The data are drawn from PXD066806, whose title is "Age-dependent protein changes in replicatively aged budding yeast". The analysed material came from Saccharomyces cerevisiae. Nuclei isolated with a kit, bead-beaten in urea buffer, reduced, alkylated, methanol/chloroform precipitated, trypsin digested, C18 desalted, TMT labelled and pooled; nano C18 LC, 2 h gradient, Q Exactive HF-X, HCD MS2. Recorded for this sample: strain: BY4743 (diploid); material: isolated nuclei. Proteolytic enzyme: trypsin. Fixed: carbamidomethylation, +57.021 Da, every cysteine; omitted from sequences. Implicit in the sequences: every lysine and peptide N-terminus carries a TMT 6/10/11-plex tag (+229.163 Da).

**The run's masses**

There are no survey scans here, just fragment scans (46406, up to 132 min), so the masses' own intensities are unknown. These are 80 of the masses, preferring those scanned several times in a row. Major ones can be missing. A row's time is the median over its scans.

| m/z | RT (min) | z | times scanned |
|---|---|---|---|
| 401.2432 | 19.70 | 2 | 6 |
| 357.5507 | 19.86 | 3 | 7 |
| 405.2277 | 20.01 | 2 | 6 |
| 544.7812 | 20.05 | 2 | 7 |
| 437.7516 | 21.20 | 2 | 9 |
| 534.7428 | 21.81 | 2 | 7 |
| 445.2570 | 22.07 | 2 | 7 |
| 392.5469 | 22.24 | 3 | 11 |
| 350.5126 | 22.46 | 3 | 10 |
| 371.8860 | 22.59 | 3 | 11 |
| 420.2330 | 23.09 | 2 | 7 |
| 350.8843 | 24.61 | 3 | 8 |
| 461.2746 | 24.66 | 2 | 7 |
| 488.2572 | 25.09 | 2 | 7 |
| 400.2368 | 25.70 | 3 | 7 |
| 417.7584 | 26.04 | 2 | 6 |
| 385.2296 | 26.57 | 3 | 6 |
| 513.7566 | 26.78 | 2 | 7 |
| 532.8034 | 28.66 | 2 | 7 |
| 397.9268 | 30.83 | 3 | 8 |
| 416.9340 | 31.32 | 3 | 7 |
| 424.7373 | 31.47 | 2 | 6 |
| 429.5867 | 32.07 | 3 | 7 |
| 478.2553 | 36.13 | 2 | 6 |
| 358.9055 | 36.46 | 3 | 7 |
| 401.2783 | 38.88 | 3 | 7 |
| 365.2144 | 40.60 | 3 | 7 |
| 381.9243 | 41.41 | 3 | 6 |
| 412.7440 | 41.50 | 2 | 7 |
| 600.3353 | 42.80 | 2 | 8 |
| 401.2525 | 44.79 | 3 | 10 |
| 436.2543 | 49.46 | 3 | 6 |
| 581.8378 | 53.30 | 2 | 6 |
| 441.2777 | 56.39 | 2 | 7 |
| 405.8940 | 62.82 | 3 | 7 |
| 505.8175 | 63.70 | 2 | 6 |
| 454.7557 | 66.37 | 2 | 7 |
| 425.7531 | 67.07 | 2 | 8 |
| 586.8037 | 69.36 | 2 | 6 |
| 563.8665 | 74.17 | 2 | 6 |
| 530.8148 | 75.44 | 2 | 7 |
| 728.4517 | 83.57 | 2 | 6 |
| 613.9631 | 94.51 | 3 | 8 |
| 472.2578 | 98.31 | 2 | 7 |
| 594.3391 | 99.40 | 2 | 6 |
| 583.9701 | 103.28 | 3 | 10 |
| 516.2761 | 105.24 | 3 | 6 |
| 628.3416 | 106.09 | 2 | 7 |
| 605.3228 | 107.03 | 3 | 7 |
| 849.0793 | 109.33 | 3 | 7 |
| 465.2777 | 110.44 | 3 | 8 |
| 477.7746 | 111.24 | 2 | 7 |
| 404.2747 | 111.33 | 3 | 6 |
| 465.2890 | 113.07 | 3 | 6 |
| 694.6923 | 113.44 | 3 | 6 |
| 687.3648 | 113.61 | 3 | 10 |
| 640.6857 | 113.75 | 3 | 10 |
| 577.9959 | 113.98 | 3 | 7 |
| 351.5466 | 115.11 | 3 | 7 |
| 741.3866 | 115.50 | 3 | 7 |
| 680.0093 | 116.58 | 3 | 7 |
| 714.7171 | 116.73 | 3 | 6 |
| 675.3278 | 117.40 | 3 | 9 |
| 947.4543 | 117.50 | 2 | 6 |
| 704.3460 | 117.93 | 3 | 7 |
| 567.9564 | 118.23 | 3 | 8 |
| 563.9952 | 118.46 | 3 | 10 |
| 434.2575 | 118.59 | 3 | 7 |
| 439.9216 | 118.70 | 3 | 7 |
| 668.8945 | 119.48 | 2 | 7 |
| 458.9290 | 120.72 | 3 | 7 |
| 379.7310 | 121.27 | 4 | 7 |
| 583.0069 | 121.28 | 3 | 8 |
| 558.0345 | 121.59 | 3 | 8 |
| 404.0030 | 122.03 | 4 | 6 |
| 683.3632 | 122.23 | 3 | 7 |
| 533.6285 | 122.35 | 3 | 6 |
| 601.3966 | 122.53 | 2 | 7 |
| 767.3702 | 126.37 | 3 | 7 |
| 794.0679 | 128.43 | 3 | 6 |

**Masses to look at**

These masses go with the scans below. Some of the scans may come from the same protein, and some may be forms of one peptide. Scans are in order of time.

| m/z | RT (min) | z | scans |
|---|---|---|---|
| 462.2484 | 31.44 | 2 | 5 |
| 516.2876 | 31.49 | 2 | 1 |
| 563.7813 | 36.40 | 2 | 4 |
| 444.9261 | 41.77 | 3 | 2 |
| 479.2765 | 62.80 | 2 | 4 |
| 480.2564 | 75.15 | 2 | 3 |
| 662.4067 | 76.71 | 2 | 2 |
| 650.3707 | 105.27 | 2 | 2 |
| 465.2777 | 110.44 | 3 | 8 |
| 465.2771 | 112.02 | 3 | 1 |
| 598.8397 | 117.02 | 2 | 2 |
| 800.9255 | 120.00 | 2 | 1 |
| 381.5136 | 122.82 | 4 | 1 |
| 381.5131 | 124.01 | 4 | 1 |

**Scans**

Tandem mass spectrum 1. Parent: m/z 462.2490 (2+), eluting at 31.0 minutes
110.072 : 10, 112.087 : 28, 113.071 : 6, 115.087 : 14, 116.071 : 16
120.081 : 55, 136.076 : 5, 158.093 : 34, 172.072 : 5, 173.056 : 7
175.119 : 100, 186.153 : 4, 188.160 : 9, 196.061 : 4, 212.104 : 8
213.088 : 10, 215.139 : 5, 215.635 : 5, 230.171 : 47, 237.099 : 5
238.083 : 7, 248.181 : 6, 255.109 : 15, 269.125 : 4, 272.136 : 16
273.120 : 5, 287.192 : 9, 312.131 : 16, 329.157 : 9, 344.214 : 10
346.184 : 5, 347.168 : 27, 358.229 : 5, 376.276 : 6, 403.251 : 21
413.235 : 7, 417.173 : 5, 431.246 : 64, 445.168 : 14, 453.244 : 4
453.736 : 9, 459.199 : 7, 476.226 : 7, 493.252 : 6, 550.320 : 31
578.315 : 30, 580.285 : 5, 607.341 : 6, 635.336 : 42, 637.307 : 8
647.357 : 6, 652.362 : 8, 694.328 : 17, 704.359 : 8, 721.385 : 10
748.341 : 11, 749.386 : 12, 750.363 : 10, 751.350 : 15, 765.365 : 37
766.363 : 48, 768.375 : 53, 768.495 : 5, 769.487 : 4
Proposed peptide: GGSFGNR, firm
Ion assignments:
112.087,imm R-NH3
120.081,imm F
158.093,y1-NH3
172.072,int. GN
175.119,y1
230.171,tag ion
272.136,y2-NH3
287.192,b1
329.157,y3-NH3
344.214,b2
346.184,y3
403.251,a3
413.235,b3-H2O
431.246,b3
453.244,p-H2O^2
453.736,p-NH3^2
476.226,y4-NH3
493.252,y4
550.320,a4
578.315,b4
580.285,y5
607.341,a5
635.336,b5
637.307,y6
721.385,a6
749.386,b6

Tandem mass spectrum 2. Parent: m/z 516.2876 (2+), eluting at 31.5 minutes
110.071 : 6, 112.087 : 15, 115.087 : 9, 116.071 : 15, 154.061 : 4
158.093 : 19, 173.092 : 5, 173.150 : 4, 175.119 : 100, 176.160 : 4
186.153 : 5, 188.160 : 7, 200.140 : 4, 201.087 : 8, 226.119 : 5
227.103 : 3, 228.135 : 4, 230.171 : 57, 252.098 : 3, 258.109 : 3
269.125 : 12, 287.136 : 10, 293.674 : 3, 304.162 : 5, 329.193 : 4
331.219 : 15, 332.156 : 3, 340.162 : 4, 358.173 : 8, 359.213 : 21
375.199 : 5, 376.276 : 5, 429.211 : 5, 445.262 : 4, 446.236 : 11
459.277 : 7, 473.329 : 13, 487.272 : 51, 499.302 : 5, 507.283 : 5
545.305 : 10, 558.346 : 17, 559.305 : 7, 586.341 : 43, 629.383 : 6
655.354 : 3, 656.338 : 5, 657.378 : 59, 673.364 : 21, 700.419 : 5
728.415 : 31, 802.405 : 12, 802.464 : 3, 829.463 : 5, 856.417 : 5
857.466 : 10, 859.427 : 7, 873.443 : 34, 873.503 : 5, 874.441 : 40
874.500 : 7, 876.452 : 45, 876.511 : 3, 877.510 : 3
Proposed peptide: EQVAAER, firm
Ion assignments:
112.087,imm R-NH3
158.093,y1-NH3
173.092,int. AE-CO
175.119,y1
200.140,int. QV-CO
201.087,int. AE
228.135,int. QV
230.171,tag ion
287.136,y2-NH3
304.162,y2
331.219,a1
358.173,y3-NH3
359.213,b1
375.199,y3
429.211,y4-NH3
446.236,y4
459.277,a2
487.272,b2
507.283,p-H2O^2
545.305,y5
558.346,a3
586.341,b3
629.383,a4
655.354,y6-H2O
656.338,y6-NH3
657.378,b4
673.364,y6
700.419,a5
728.415,b5
829.463,a6
857.466,b6

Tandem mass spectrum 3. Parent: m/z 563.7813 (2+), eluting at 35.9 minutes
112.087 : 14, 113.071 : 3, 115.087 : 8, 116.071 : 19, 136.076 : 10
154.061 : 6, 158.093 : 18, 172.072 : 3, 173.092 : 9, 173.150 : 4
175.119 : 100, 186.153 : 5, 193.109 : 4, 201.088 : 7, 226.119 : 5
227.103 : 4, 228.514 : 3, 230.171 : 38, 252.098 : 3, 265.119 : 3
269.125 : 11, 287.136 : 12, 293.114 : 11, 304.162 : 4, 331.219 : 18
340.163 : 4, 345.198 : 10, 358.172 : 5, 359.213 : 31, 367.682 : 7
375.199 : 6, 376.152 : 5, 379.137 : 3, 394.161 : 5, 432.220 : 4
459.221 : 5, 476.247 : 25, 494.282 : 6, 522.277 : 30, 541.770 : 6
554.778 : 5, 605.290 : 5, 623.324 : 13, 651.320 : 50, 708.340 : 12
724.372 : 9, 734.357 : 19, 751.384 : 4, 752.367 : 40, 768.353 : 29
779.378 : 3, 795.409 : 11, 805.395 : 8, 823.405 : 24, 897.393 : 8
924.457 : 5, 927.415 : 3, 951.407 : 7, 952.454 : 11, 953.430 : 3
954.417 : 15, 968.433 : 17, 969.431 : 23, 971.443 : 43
Proposed peptide: EYETAER, firm
Ion assignments:
112.087,imm R-NH3
136.076,imm Y
158.093,y1-NH3
173.092,int. TA
175.119,y1
201.088,int. AE
230.171,tag ion
265.119,int. YE-CO
287.136,y2-NH3
293.114,int. YE
304.162,y2
331.219,a1
358.172,y3-NH3
359.213,b1
375.199,y3
376.152,int. YET-H2O
394.161,int. YET
459.221,y4-NH3
476.247,y4
494.282,a2
522.277,b2
554.778,p-H2O^2
605.290,y5
623.324,a3
651.320,b3
724.372,a4
734.357,b4-H2O
752.367,b4
768.353,y6
795.409,a5
805.395,b5-H2O
823.405,b5
924.457,a6
952.454,b6

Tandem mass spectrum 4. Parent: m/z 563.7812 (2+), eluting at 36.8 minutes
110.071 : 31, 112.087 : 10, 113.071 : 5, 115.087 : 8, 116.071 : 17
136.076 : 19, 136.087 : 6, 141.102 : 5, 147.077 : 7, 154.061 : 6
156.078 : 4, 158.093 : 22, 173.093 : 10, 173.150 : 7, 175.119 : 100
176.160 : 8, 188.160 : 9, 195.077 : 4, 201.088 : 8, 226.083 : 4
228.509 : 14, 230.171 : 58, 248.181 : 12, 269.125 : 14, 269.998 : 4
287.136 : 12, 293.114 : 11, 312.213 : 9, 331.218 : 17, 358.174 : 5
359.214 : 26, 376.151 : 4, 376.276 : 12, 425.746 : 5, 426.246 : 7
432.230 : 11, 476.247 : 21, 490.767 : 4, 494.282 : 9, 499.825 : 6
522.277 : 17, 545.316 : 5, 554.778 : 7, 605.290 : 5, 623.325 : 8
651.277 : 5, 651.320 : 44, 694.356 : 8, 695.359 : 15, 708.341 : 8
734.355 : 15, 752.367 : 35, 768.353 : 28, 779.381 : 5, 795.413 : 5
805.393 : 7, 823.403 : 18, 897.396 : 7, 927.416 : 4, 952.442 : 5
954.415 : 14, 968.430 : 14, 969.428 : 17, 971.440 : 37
Same precursor as scan 3. Shared peaks include scan 3's b3, b4, b5, b6, y1, y4, y5 and y6.
Proposed peptide: EYETAER, firm
Ion assignments:
112.087,imm R-NH3
136.076,imm Y
158.093,y1-NH3
173.093,int. TA
175.119,y1
201.088,int. AE
230.171,tag ion
287.136,y2-NH3
293.114,int. YE
331.218,a1
358.174,y3-NH3
359.214,b1
476.247,y4
494.282,a2
522.277,b2
554.778,p-H2O^2
605.290,y5
623.325,a3
651.320,b3
734.355,b4-H2O
752.367,b4
768.353,y6
795.413,a5
805.393,b5-H2O
823.403,b5
952.442,b6

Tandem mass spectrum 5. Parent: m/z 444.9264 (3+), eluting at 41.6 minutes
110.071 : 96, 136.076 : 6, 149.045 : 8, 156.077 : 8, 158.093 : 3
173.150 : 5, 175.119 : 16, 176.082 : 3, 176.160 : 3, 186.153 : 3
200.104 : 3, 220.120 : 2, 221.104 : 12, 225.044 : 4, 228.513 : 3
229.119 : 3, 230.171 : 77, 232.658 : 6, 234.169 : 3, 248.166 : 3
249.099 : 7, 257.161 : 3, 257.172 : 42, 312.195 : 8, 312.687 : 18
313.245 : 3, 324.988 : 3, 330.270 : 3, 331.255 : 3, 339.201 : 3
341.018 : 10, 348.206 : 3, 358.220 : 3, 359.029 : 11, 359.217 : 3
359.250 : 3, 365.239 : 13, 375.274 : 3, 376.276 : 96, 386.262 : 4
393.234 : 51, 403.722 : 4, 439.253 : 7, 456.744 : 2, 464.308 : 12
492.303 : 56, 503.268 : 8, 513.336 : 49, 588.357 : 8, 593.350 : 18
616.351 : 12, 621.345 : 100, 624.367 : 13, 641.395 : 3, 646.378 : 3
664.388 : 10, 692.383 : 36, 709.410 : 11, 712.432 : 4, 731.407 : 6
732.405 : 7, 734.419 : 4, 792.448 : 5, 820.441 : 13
Proposed peptide: YVEAQHK, firm
Ion assignments:
110.071,imm H
136.076,imm Y
200.104,int. AQ
229.119,int. VE
230.171,tag ion
257.172,y2^2
312.687,y3-NH3^2
348.206,y4-NH3^2
359.250,y1-NH3
365.239,a1
376.276,y1
393.234,b1
439.253,p-NH3^3
464.308,a2
492.303,b2
513.336,y2
593.350,a3
621.345,b3
624.367,y3-NH3
641.395,y3
664.388,a4
692.383,b4
712.432,y4
792.448,a5
820.441,b5

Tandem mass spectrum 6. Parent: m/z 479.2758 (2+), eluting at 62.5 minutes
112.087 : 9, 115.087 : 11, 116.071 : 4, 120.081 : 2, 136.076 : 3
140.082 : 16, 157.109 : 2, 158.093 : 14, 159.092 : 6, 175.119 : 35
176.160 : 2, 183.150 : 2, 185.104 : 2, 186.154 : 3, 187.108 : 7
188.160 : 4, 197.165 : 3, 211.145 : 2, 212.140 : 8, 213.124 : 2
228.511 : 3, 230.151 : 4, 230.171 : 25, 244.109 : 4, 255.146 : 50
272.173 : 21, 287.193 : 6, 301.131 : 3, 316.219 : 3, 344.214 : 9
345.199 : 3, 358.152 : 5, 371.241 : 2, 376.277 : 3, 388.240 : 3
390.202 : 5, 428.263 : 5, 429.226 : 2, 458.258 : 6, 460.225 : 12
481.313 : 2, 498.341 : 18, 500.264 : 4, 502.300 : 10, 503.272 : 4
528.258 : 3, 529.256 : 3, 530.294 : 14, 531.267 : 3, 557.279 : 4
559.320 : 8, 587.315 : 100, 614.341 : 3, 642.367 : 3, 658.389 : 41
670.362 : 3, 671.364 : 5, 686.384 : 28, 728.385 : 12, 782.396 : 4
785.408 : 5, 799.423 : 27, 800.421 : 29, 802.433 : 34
Proposed peptide: GGWGVPR, firm
Ion assignments:
112.087,imm R-NH3
157.109,y1-H2O
158.093,y1-NH3
159.092,imm W
175.119,y1
230.171,tag ion
244.109,int. GW
255.146,y2-NH3
272.173,y2
287.193,b1
301.131,int. GWG
316.219,a2
344.214,b2
371.241,y3
428.263,y4
502.300,a3
530.294,b3
559.320,a4
587.315,b4
614.341,y5
658.389,a5
671.364,y6
686.384,b5

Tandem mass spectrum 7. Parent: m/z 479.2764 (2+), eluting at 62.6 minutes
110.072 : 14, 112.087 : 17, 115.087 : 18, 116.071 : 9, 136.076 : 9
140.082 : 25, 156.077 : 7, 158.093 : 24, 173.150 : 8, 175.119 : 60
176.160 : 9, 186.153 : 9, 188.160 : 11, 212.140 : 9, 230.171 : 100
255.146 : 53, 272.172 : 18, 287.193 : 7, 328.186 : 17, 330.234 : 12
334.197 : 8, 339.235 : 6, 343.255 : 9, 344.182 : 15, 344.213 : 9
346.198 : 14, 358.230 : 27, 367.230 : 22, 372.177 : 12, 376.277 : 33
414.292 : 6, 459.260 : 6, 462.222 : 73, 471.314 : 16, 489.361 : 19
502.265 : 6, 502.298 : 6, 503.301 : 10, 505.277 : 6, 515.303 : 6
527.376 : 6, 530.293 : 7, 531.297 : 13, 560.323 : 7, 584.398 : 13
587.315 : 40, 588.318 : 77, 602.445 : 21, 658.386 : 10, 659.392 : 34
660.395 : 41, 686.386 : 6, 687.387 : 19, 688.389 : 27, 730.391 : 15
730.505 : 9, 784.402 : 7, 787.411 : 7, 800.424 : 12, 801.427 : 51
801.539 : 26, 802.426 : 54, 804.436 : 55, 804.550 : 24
Same precursor as scan 6 and at about the same time. Recurring here: scan 6's b1, b2, b3, b4, b5, y1 and y2.
Proposed peptide: GGWGVPR, firm
Ion assignments:
112.087,imm R-NH3
158.093,y1-NH3
175.119,y1
230.171,tag ion
255.146,y2-NH3
272.172,y2
287.193,b1
344.213,b2
502.298,a3
530.293,b3
587.315,b4
658.386,a5
686.386,b5

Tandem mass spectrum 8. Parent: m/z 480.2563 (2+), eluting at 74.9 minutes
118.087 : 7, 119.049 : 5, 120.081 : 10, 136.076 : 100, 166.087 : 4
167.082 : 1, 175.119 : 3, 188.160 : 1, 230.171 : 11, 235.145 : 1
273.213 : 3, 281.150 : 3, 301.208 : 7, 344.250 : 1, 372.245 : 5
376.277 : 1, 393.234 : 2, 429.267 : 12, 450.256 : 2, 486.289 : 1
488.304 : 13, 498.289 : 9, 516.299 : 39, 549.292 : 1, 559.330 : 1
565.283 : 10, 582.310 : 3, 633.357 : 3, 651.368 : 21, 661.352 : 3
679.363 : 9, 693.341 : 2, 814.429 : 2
Proposed peptide: AAGSYYV, firm
Ion assignments:
118.087,y1
136.076,imm Y
230.171,tag ion
273.213,a1
281.150,y2
301.208,b1
344.250,a2
372.245,b2
429.267,b3
488.304,a4
498.289,b4-H2O
516.299,b4
651.368,a5
661.352,b5-H2O
679.363,b5

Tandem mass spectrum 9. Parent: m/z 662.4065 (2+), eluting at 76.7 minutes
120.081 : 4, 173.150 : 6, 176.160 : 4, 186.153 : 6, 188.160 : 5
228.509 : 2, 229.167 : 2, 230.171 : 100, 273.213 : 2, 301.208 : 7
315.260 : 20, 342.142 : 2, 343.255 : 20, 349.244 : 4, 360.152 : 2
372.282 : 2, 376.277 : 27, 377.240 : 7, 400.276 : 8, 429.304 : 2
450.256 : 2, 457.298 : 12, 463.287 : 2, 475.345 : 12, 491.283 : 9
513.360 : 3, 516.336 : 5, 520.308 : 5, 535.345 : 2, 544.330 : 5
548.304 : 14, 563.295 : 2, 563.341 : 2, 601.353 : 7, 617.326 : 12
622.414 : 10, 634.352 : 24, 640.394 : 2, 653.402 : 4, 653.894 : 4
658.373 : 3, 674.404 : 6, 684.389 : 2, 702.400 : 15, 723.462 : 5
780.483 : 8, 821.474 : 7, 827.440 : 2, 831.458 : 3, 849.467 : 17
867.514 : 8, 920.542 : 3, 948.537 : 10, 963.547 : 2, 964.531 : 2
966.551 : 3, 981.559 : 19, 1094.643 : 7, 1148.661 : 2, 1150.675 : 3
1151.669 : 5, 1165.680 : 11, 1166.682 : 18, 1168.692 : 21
Proposed peptide: INSGTFVK, firm
Ion assignments:
120.081,imm F
230.171,tag ion
315.260,a1
343.255,b1
360.152,int. NSGT
376.277,y1
429.304,a2
457.298,b2
475.345,y2
491.283,y7^2
516.336,a3
544.330,b3
601.353,b4
622.414,y3
653.402,p-H2O^2
653.894,p-NH3^2
674.404,a5
684.389,b5-H2O
702.400,b5
723.462,y4
780.483,y5
821.474,a6
831.458,b6-H2O
849.467,b6
867.514,y6
920.542,a7
948.537,b7
963.547,y7-H2O
964.531,y7-NH3
981.559,y7

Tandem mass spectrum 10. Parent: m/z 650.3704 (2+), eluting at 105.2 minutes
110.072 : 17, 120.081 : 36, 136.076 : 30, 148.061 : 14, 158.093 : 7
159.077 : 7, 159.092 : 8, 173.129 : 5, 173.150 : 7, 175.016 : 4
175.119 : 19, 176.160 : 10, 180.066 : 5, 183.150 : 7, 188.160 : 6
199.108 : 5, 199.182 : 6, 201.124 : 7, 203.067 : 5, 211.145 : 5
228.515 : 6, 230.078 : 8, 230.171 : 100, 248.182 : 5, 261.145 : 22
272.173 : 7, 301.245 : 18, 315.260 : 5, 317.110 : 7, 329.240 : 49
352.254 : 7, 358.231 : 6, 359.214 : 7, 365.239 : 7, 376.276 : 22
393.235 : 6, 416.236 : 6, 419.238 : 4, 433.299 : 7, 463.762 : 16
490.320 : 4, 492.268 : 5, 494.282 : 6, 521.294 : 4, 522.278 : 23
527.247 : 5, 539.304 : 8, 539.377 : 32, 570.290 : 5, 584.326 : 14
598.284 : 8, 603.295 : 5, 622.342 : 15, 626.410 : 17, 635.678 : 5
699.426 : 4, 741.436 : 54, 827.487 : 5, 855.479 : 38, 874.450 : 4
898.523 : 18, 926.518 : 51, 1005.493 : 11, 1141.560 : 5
Proposed peptide: VPLSDNAIIE, firm
Ion assignments:
148.061,y1
230.171,tag ion
261.145,y2
301.245,a1
317.110,int. SDN
329.240,b1
527.247,int. PLSDN
539.377,b3
598.284,int. PLSDNA
626.410,b4
741.436,b5
827.487,a6
855.479,b6
874.450,y8
898.523,a7
926.518,b7

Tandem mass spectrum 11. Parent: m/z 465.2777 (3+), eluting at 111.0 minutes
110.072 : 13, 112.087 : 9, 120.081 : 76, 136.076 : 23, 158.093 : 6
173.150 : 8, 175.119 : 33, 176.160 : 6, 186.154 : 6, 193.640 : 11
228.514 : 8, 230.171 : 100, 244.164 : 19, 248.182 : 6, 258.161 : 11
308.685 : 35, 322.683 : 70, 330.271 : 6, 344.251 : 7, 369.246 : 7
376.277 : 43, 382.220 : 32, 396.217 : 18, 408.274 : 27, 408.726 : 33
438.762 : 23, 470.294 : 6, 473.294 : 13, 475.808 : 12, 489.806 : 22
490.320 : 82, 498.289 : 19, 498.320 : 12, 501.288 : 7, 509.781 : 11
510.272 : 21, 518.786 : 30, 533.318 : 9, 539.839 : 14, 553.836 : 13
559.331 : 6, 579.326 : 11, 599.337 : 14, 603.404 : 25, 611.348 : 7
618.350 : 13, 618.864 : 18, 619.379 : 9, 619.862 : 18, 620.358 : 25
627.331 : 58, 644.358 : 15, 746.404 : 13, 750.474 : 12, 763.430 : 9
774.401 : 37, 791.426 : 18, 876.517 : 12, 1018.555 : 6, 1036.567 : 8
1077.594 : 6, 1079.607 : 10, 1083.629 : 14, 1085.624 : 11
Proposed peptide: REEFINK, firm
Ion assignments:
112.087,imm R-NH3
120.081,imm F
193.640,b1^2
230.171,tag ion
258.161,b2^2
322.683,b3^2
376.277,y1
396.217,b4^2
473.294,y2-NH3
490.320,y2
498.289,b2-NH3
509.781,b6^2
603.404,y3
627.331,b3-NH3
644.358,b3
750.474,y4
763.430,a4
774.401,b4-NH3
791.426,b4
1018.555,b6

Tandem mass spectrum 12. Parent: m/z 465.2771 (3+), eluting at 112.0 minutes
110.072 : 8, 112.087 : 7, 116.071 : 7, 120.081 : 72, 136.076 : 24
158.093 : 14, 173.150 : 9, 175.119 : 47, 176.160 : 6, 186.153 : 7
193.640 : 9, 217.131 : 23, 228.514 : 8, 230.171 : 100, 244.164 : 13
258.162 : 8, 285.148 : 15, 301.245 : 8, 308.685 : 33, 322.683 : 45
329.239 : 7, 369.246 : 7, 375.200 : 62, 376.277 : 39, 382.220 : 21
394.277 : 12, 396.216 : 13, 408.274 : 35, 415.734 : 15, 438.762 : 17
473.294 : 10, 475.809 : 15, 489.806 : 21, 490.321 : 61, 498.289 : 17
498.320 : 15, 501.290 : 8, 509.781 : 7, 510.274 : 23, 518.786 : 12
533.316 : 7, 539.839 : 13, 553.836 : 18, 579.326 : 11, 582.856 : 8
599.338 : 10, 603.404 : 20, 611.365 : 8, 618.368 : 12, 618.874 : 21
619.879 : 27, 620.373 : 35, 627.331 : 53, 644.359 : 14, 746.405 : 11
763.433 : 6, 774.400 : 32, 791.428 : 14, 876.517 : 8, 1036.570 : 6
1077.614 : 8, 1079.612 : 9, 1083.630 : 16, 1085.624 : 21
The same precursor as scan 11. Shared peaks include that scan's b3, b3^2, b4, b4^2, b6^2, y1, y2 and y3.
Proposed peptide: REEFINK, firm
Ion assignments:
112.087,imm R-NH3
120.081,imm F
193.640,b1^2
230.171,tag ion
258.162,b2^2
322.683,b3^2
376.277,y1
396.216,b4^2
473.294,y2-NH3
490.321,y2
498.289,b2-NH3
509.781,b6^2
603.404,y3
627.331,b3-NH3
644.359,b3
763.433,a4
774.400,b4-NH3
791.428,b4

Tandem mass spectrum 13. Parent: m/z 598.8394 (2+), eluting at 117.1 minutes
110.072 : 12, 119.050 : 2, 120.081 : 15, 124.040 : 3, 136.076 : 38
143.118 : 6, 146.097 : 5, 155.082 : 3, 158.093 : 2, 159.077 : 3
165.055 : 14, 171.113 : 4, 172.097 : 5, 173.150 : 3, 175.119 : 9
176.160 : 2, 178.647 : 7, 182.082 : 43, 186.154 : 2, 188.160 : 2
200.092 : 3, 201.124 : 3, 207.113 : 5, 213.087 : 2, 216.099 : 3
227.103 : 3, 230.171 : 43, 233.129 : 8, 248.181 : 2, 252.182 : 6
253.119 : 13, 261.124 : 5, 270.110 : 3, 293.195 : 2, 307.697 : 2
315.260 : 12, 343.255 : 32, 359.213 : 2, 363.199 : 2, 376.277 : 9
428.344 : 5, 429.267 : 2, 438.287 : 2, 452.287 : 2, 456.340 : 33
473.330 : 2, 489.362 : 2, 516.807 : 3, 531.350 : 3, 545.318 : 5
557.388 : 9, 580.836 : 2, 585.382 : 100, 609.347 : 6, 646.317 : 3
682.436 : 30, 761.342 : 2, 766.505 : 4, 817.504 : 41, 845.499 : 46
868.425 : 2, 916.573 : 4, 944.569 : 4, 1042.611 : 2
Proposed peptide: LIEPYVAY, firm
Ion assignments:
136.076,imm Y
143.118,int. VA-CO
171.113,int. VA
182.082,y1
227.103,int. EP
230.171,tag ion
233.129,int. PY-CO
253.119,y2
261.124,int. PY
315.260,a1
343.255,b1
428.344,a2
456.340,b2
557.388,a3
585.382,b3
682.436,b4
817.504,a5
845.499,b5
916.573,a6
944.569,b6

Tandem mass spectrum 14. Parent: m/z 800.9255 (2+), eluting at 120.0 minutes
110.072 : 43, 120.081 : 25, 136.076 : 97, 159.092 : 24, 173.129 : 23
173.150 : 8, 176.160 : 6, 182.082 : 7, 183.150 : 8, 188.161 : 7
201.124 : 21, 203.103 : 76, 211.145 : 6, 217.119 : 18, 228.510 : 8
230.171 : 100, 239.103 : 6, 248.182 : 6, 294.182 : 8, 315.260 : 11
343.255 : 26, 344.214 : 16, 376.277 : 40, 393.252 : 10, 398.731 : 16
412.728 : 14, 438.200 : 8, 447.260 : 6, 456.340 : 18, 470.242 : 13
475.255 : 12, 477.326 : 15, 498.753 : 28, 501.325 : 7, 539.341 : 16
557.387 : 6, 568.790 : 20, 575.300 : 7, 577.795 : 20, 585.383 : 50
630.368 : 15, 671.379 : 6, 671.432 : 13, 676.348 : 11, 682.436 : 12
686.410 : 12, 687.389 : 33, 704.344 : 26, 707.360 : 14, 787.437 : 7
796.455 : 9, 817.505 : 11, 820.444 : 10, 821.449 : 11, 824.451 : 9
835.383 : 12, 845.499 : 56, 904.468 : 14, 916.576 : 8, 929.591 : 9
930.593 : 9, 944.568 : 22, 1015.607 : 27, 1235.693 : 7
Relative to scan 13, this peptide measures about 404.17 Da heavier. Shared peaks include that scan's b1, b2, b3, b4, b5 and b6.
Proposed peptide: LIEPYVAYGYPS, firm
Ion assignments:
136.076,imm Y
203.103,y2
230.171,tag ion
315.260,a1
343.255,b1
456.340,b2
557.387,a3
585.383,b3
682.436,b4
817.505,a5
845.499,b5
916.576,a6
944.568,b6
1015.607,b7
1235.693,b9

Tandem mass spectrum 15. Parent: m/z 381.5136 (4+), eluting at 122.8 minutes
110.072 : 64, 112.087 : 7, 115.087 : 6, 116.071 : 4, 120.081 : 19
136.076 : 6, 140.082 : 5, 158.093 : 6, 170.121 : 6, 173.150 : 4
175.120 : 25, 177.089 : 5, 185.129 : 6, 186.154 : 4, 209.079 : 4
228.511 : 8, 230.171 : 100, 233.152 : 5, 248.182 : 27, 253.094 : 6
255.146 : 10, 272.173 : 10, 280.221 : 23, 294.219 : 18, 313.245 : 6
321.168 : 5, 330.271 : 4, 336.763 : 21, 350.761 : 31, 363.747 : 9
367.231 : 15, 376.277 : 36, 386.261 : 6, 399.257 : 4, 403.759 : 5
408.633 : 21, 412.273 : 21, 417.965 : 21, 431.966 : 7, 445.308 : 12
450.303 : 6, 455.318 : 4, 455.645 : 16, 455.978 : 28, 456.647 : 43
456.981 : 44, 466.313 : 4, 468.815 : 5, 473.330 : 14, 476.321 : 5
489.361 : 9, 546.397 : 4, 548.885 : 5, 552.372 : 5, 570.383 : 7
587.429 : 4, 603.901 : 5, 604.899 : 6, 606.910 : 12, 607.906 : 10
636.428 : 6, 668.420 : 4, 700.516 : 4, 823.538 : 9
Proposed peptide: KIPPKPR, firm
Ion assignments:
112.087,imm R-NH3
158.093,y1-NH3
175.120,y1
230.171,tag ion
255.146,y2-NH3
272.173,y2
294.219,b1^2
350.761,b2^2
363.747,y4^2
403.759,y5-NH3^2
412.273,y5^2
417.965,b5^3
468.815,y6^2
552.372,int. PPK
587.429,b1
700.516,b2
823.538,y5

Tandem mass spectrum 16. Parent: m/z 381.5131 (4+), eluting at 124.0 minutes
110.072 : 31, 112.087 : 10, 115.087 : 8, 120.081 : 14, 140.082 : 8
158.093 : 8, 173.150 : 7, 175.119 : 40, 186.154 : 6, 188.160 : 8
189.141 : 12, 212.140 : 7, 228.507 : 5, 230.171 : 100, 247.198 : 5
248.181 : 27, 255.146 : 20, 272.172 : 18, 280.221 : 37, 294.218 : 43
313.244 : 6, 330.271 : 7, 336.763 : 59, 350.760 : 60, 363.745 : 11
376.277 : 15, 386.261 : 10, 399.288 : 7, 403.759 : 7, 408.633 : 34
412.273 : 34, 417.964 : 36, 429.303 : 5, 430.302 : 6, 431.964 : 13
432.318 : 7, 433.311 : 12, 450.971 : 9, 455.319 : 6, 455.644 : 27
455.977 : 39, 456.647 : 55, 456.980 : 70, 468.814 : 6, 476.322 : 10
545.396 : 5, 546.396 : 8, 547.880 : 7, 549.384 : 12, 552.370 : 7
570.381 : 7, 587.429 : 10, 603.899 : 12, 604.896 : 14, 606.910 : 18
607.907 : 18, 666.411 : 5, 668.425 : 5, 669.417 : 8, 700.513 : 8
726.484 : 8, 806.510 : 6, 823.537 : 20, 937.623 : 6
The same precursor as scan 15. The peaks in common include scan 15's b2^2, b5^3, y1, y2, y4^2, y5, y5^2 and y6^2.
Proposed peptide: KIPPKPR, good
Ion assignments:
112.087,imm R-NH3
158.093,y1-NH3
175.119,y1
230.171,tag ion
255.146,y2-NH3
272.172,y2
294.218,b1^2
350.760,b2^2
363.745,y4^2
399.288,b3^2
403.759,y5-NH3^2
412.273,y5^2
417.964,b5^3
468.814,y6^2
552.370,int. PPK
587.429,b1
700.513,b2
726.484,y4
806.510,y5-NH3
823.537,y5

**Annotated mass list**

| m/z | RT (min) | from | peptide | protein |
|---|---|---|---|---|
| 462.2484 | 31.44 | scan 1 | GGSFGNR | RPL7A (or a close relative) |
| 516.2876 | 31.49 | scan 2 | EQVAAER | RPL7A |
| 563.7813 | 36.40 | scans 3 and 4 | EYETAER | RPL7A (or a close relative) |
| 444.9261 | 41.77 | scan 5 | YVEAQHK | RPL7A (or a close relative) |
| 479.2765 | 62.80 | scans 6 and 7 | GGWGVPR | RPL7A (or a close relative) |
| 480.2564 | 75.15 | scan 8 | AAGSYYV | RPL7A (or a close relative) |
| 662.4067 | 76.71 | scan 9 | INSGTFVK | RPL7A (or a close relative) |
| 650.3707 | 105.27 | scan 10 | VPLSDNAIIE | RPL7A (or a close relative) |
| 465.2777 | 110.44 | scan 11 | REEFINK | RPL7A (or a close relative) |
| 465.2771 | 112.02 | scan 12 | REEFINK | RPL7A (or a close relative) |
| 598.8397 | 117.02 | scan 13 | LIEPYVAY | RPL7A (or a close relative) |
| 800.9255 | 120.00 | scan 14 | LIEPYVAYGYPS | RPL7A (or a close relative) |
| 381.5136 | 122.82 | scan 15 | KIPPKPR | RPL7A (or a close relative) |
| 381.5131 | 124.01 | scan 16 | KIPPKPR | RPL7A (or a close relative) |

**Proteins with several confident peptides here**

- Scans 1, 2, 3, 4, 5, 6, 7, 8, 9, 10, 11, 12, 13, 14, 15 and 16: 12 peptides of Large ribosomal subunit protein uL30A (RPL7A, P05737). These scans cover residues 24-30, 54-60, 71-82, 94-100, 111-118, 129-140, 161-170, 212-218 and 226-238 of its 244 residues. 11 of the peptides could also come from a close relative.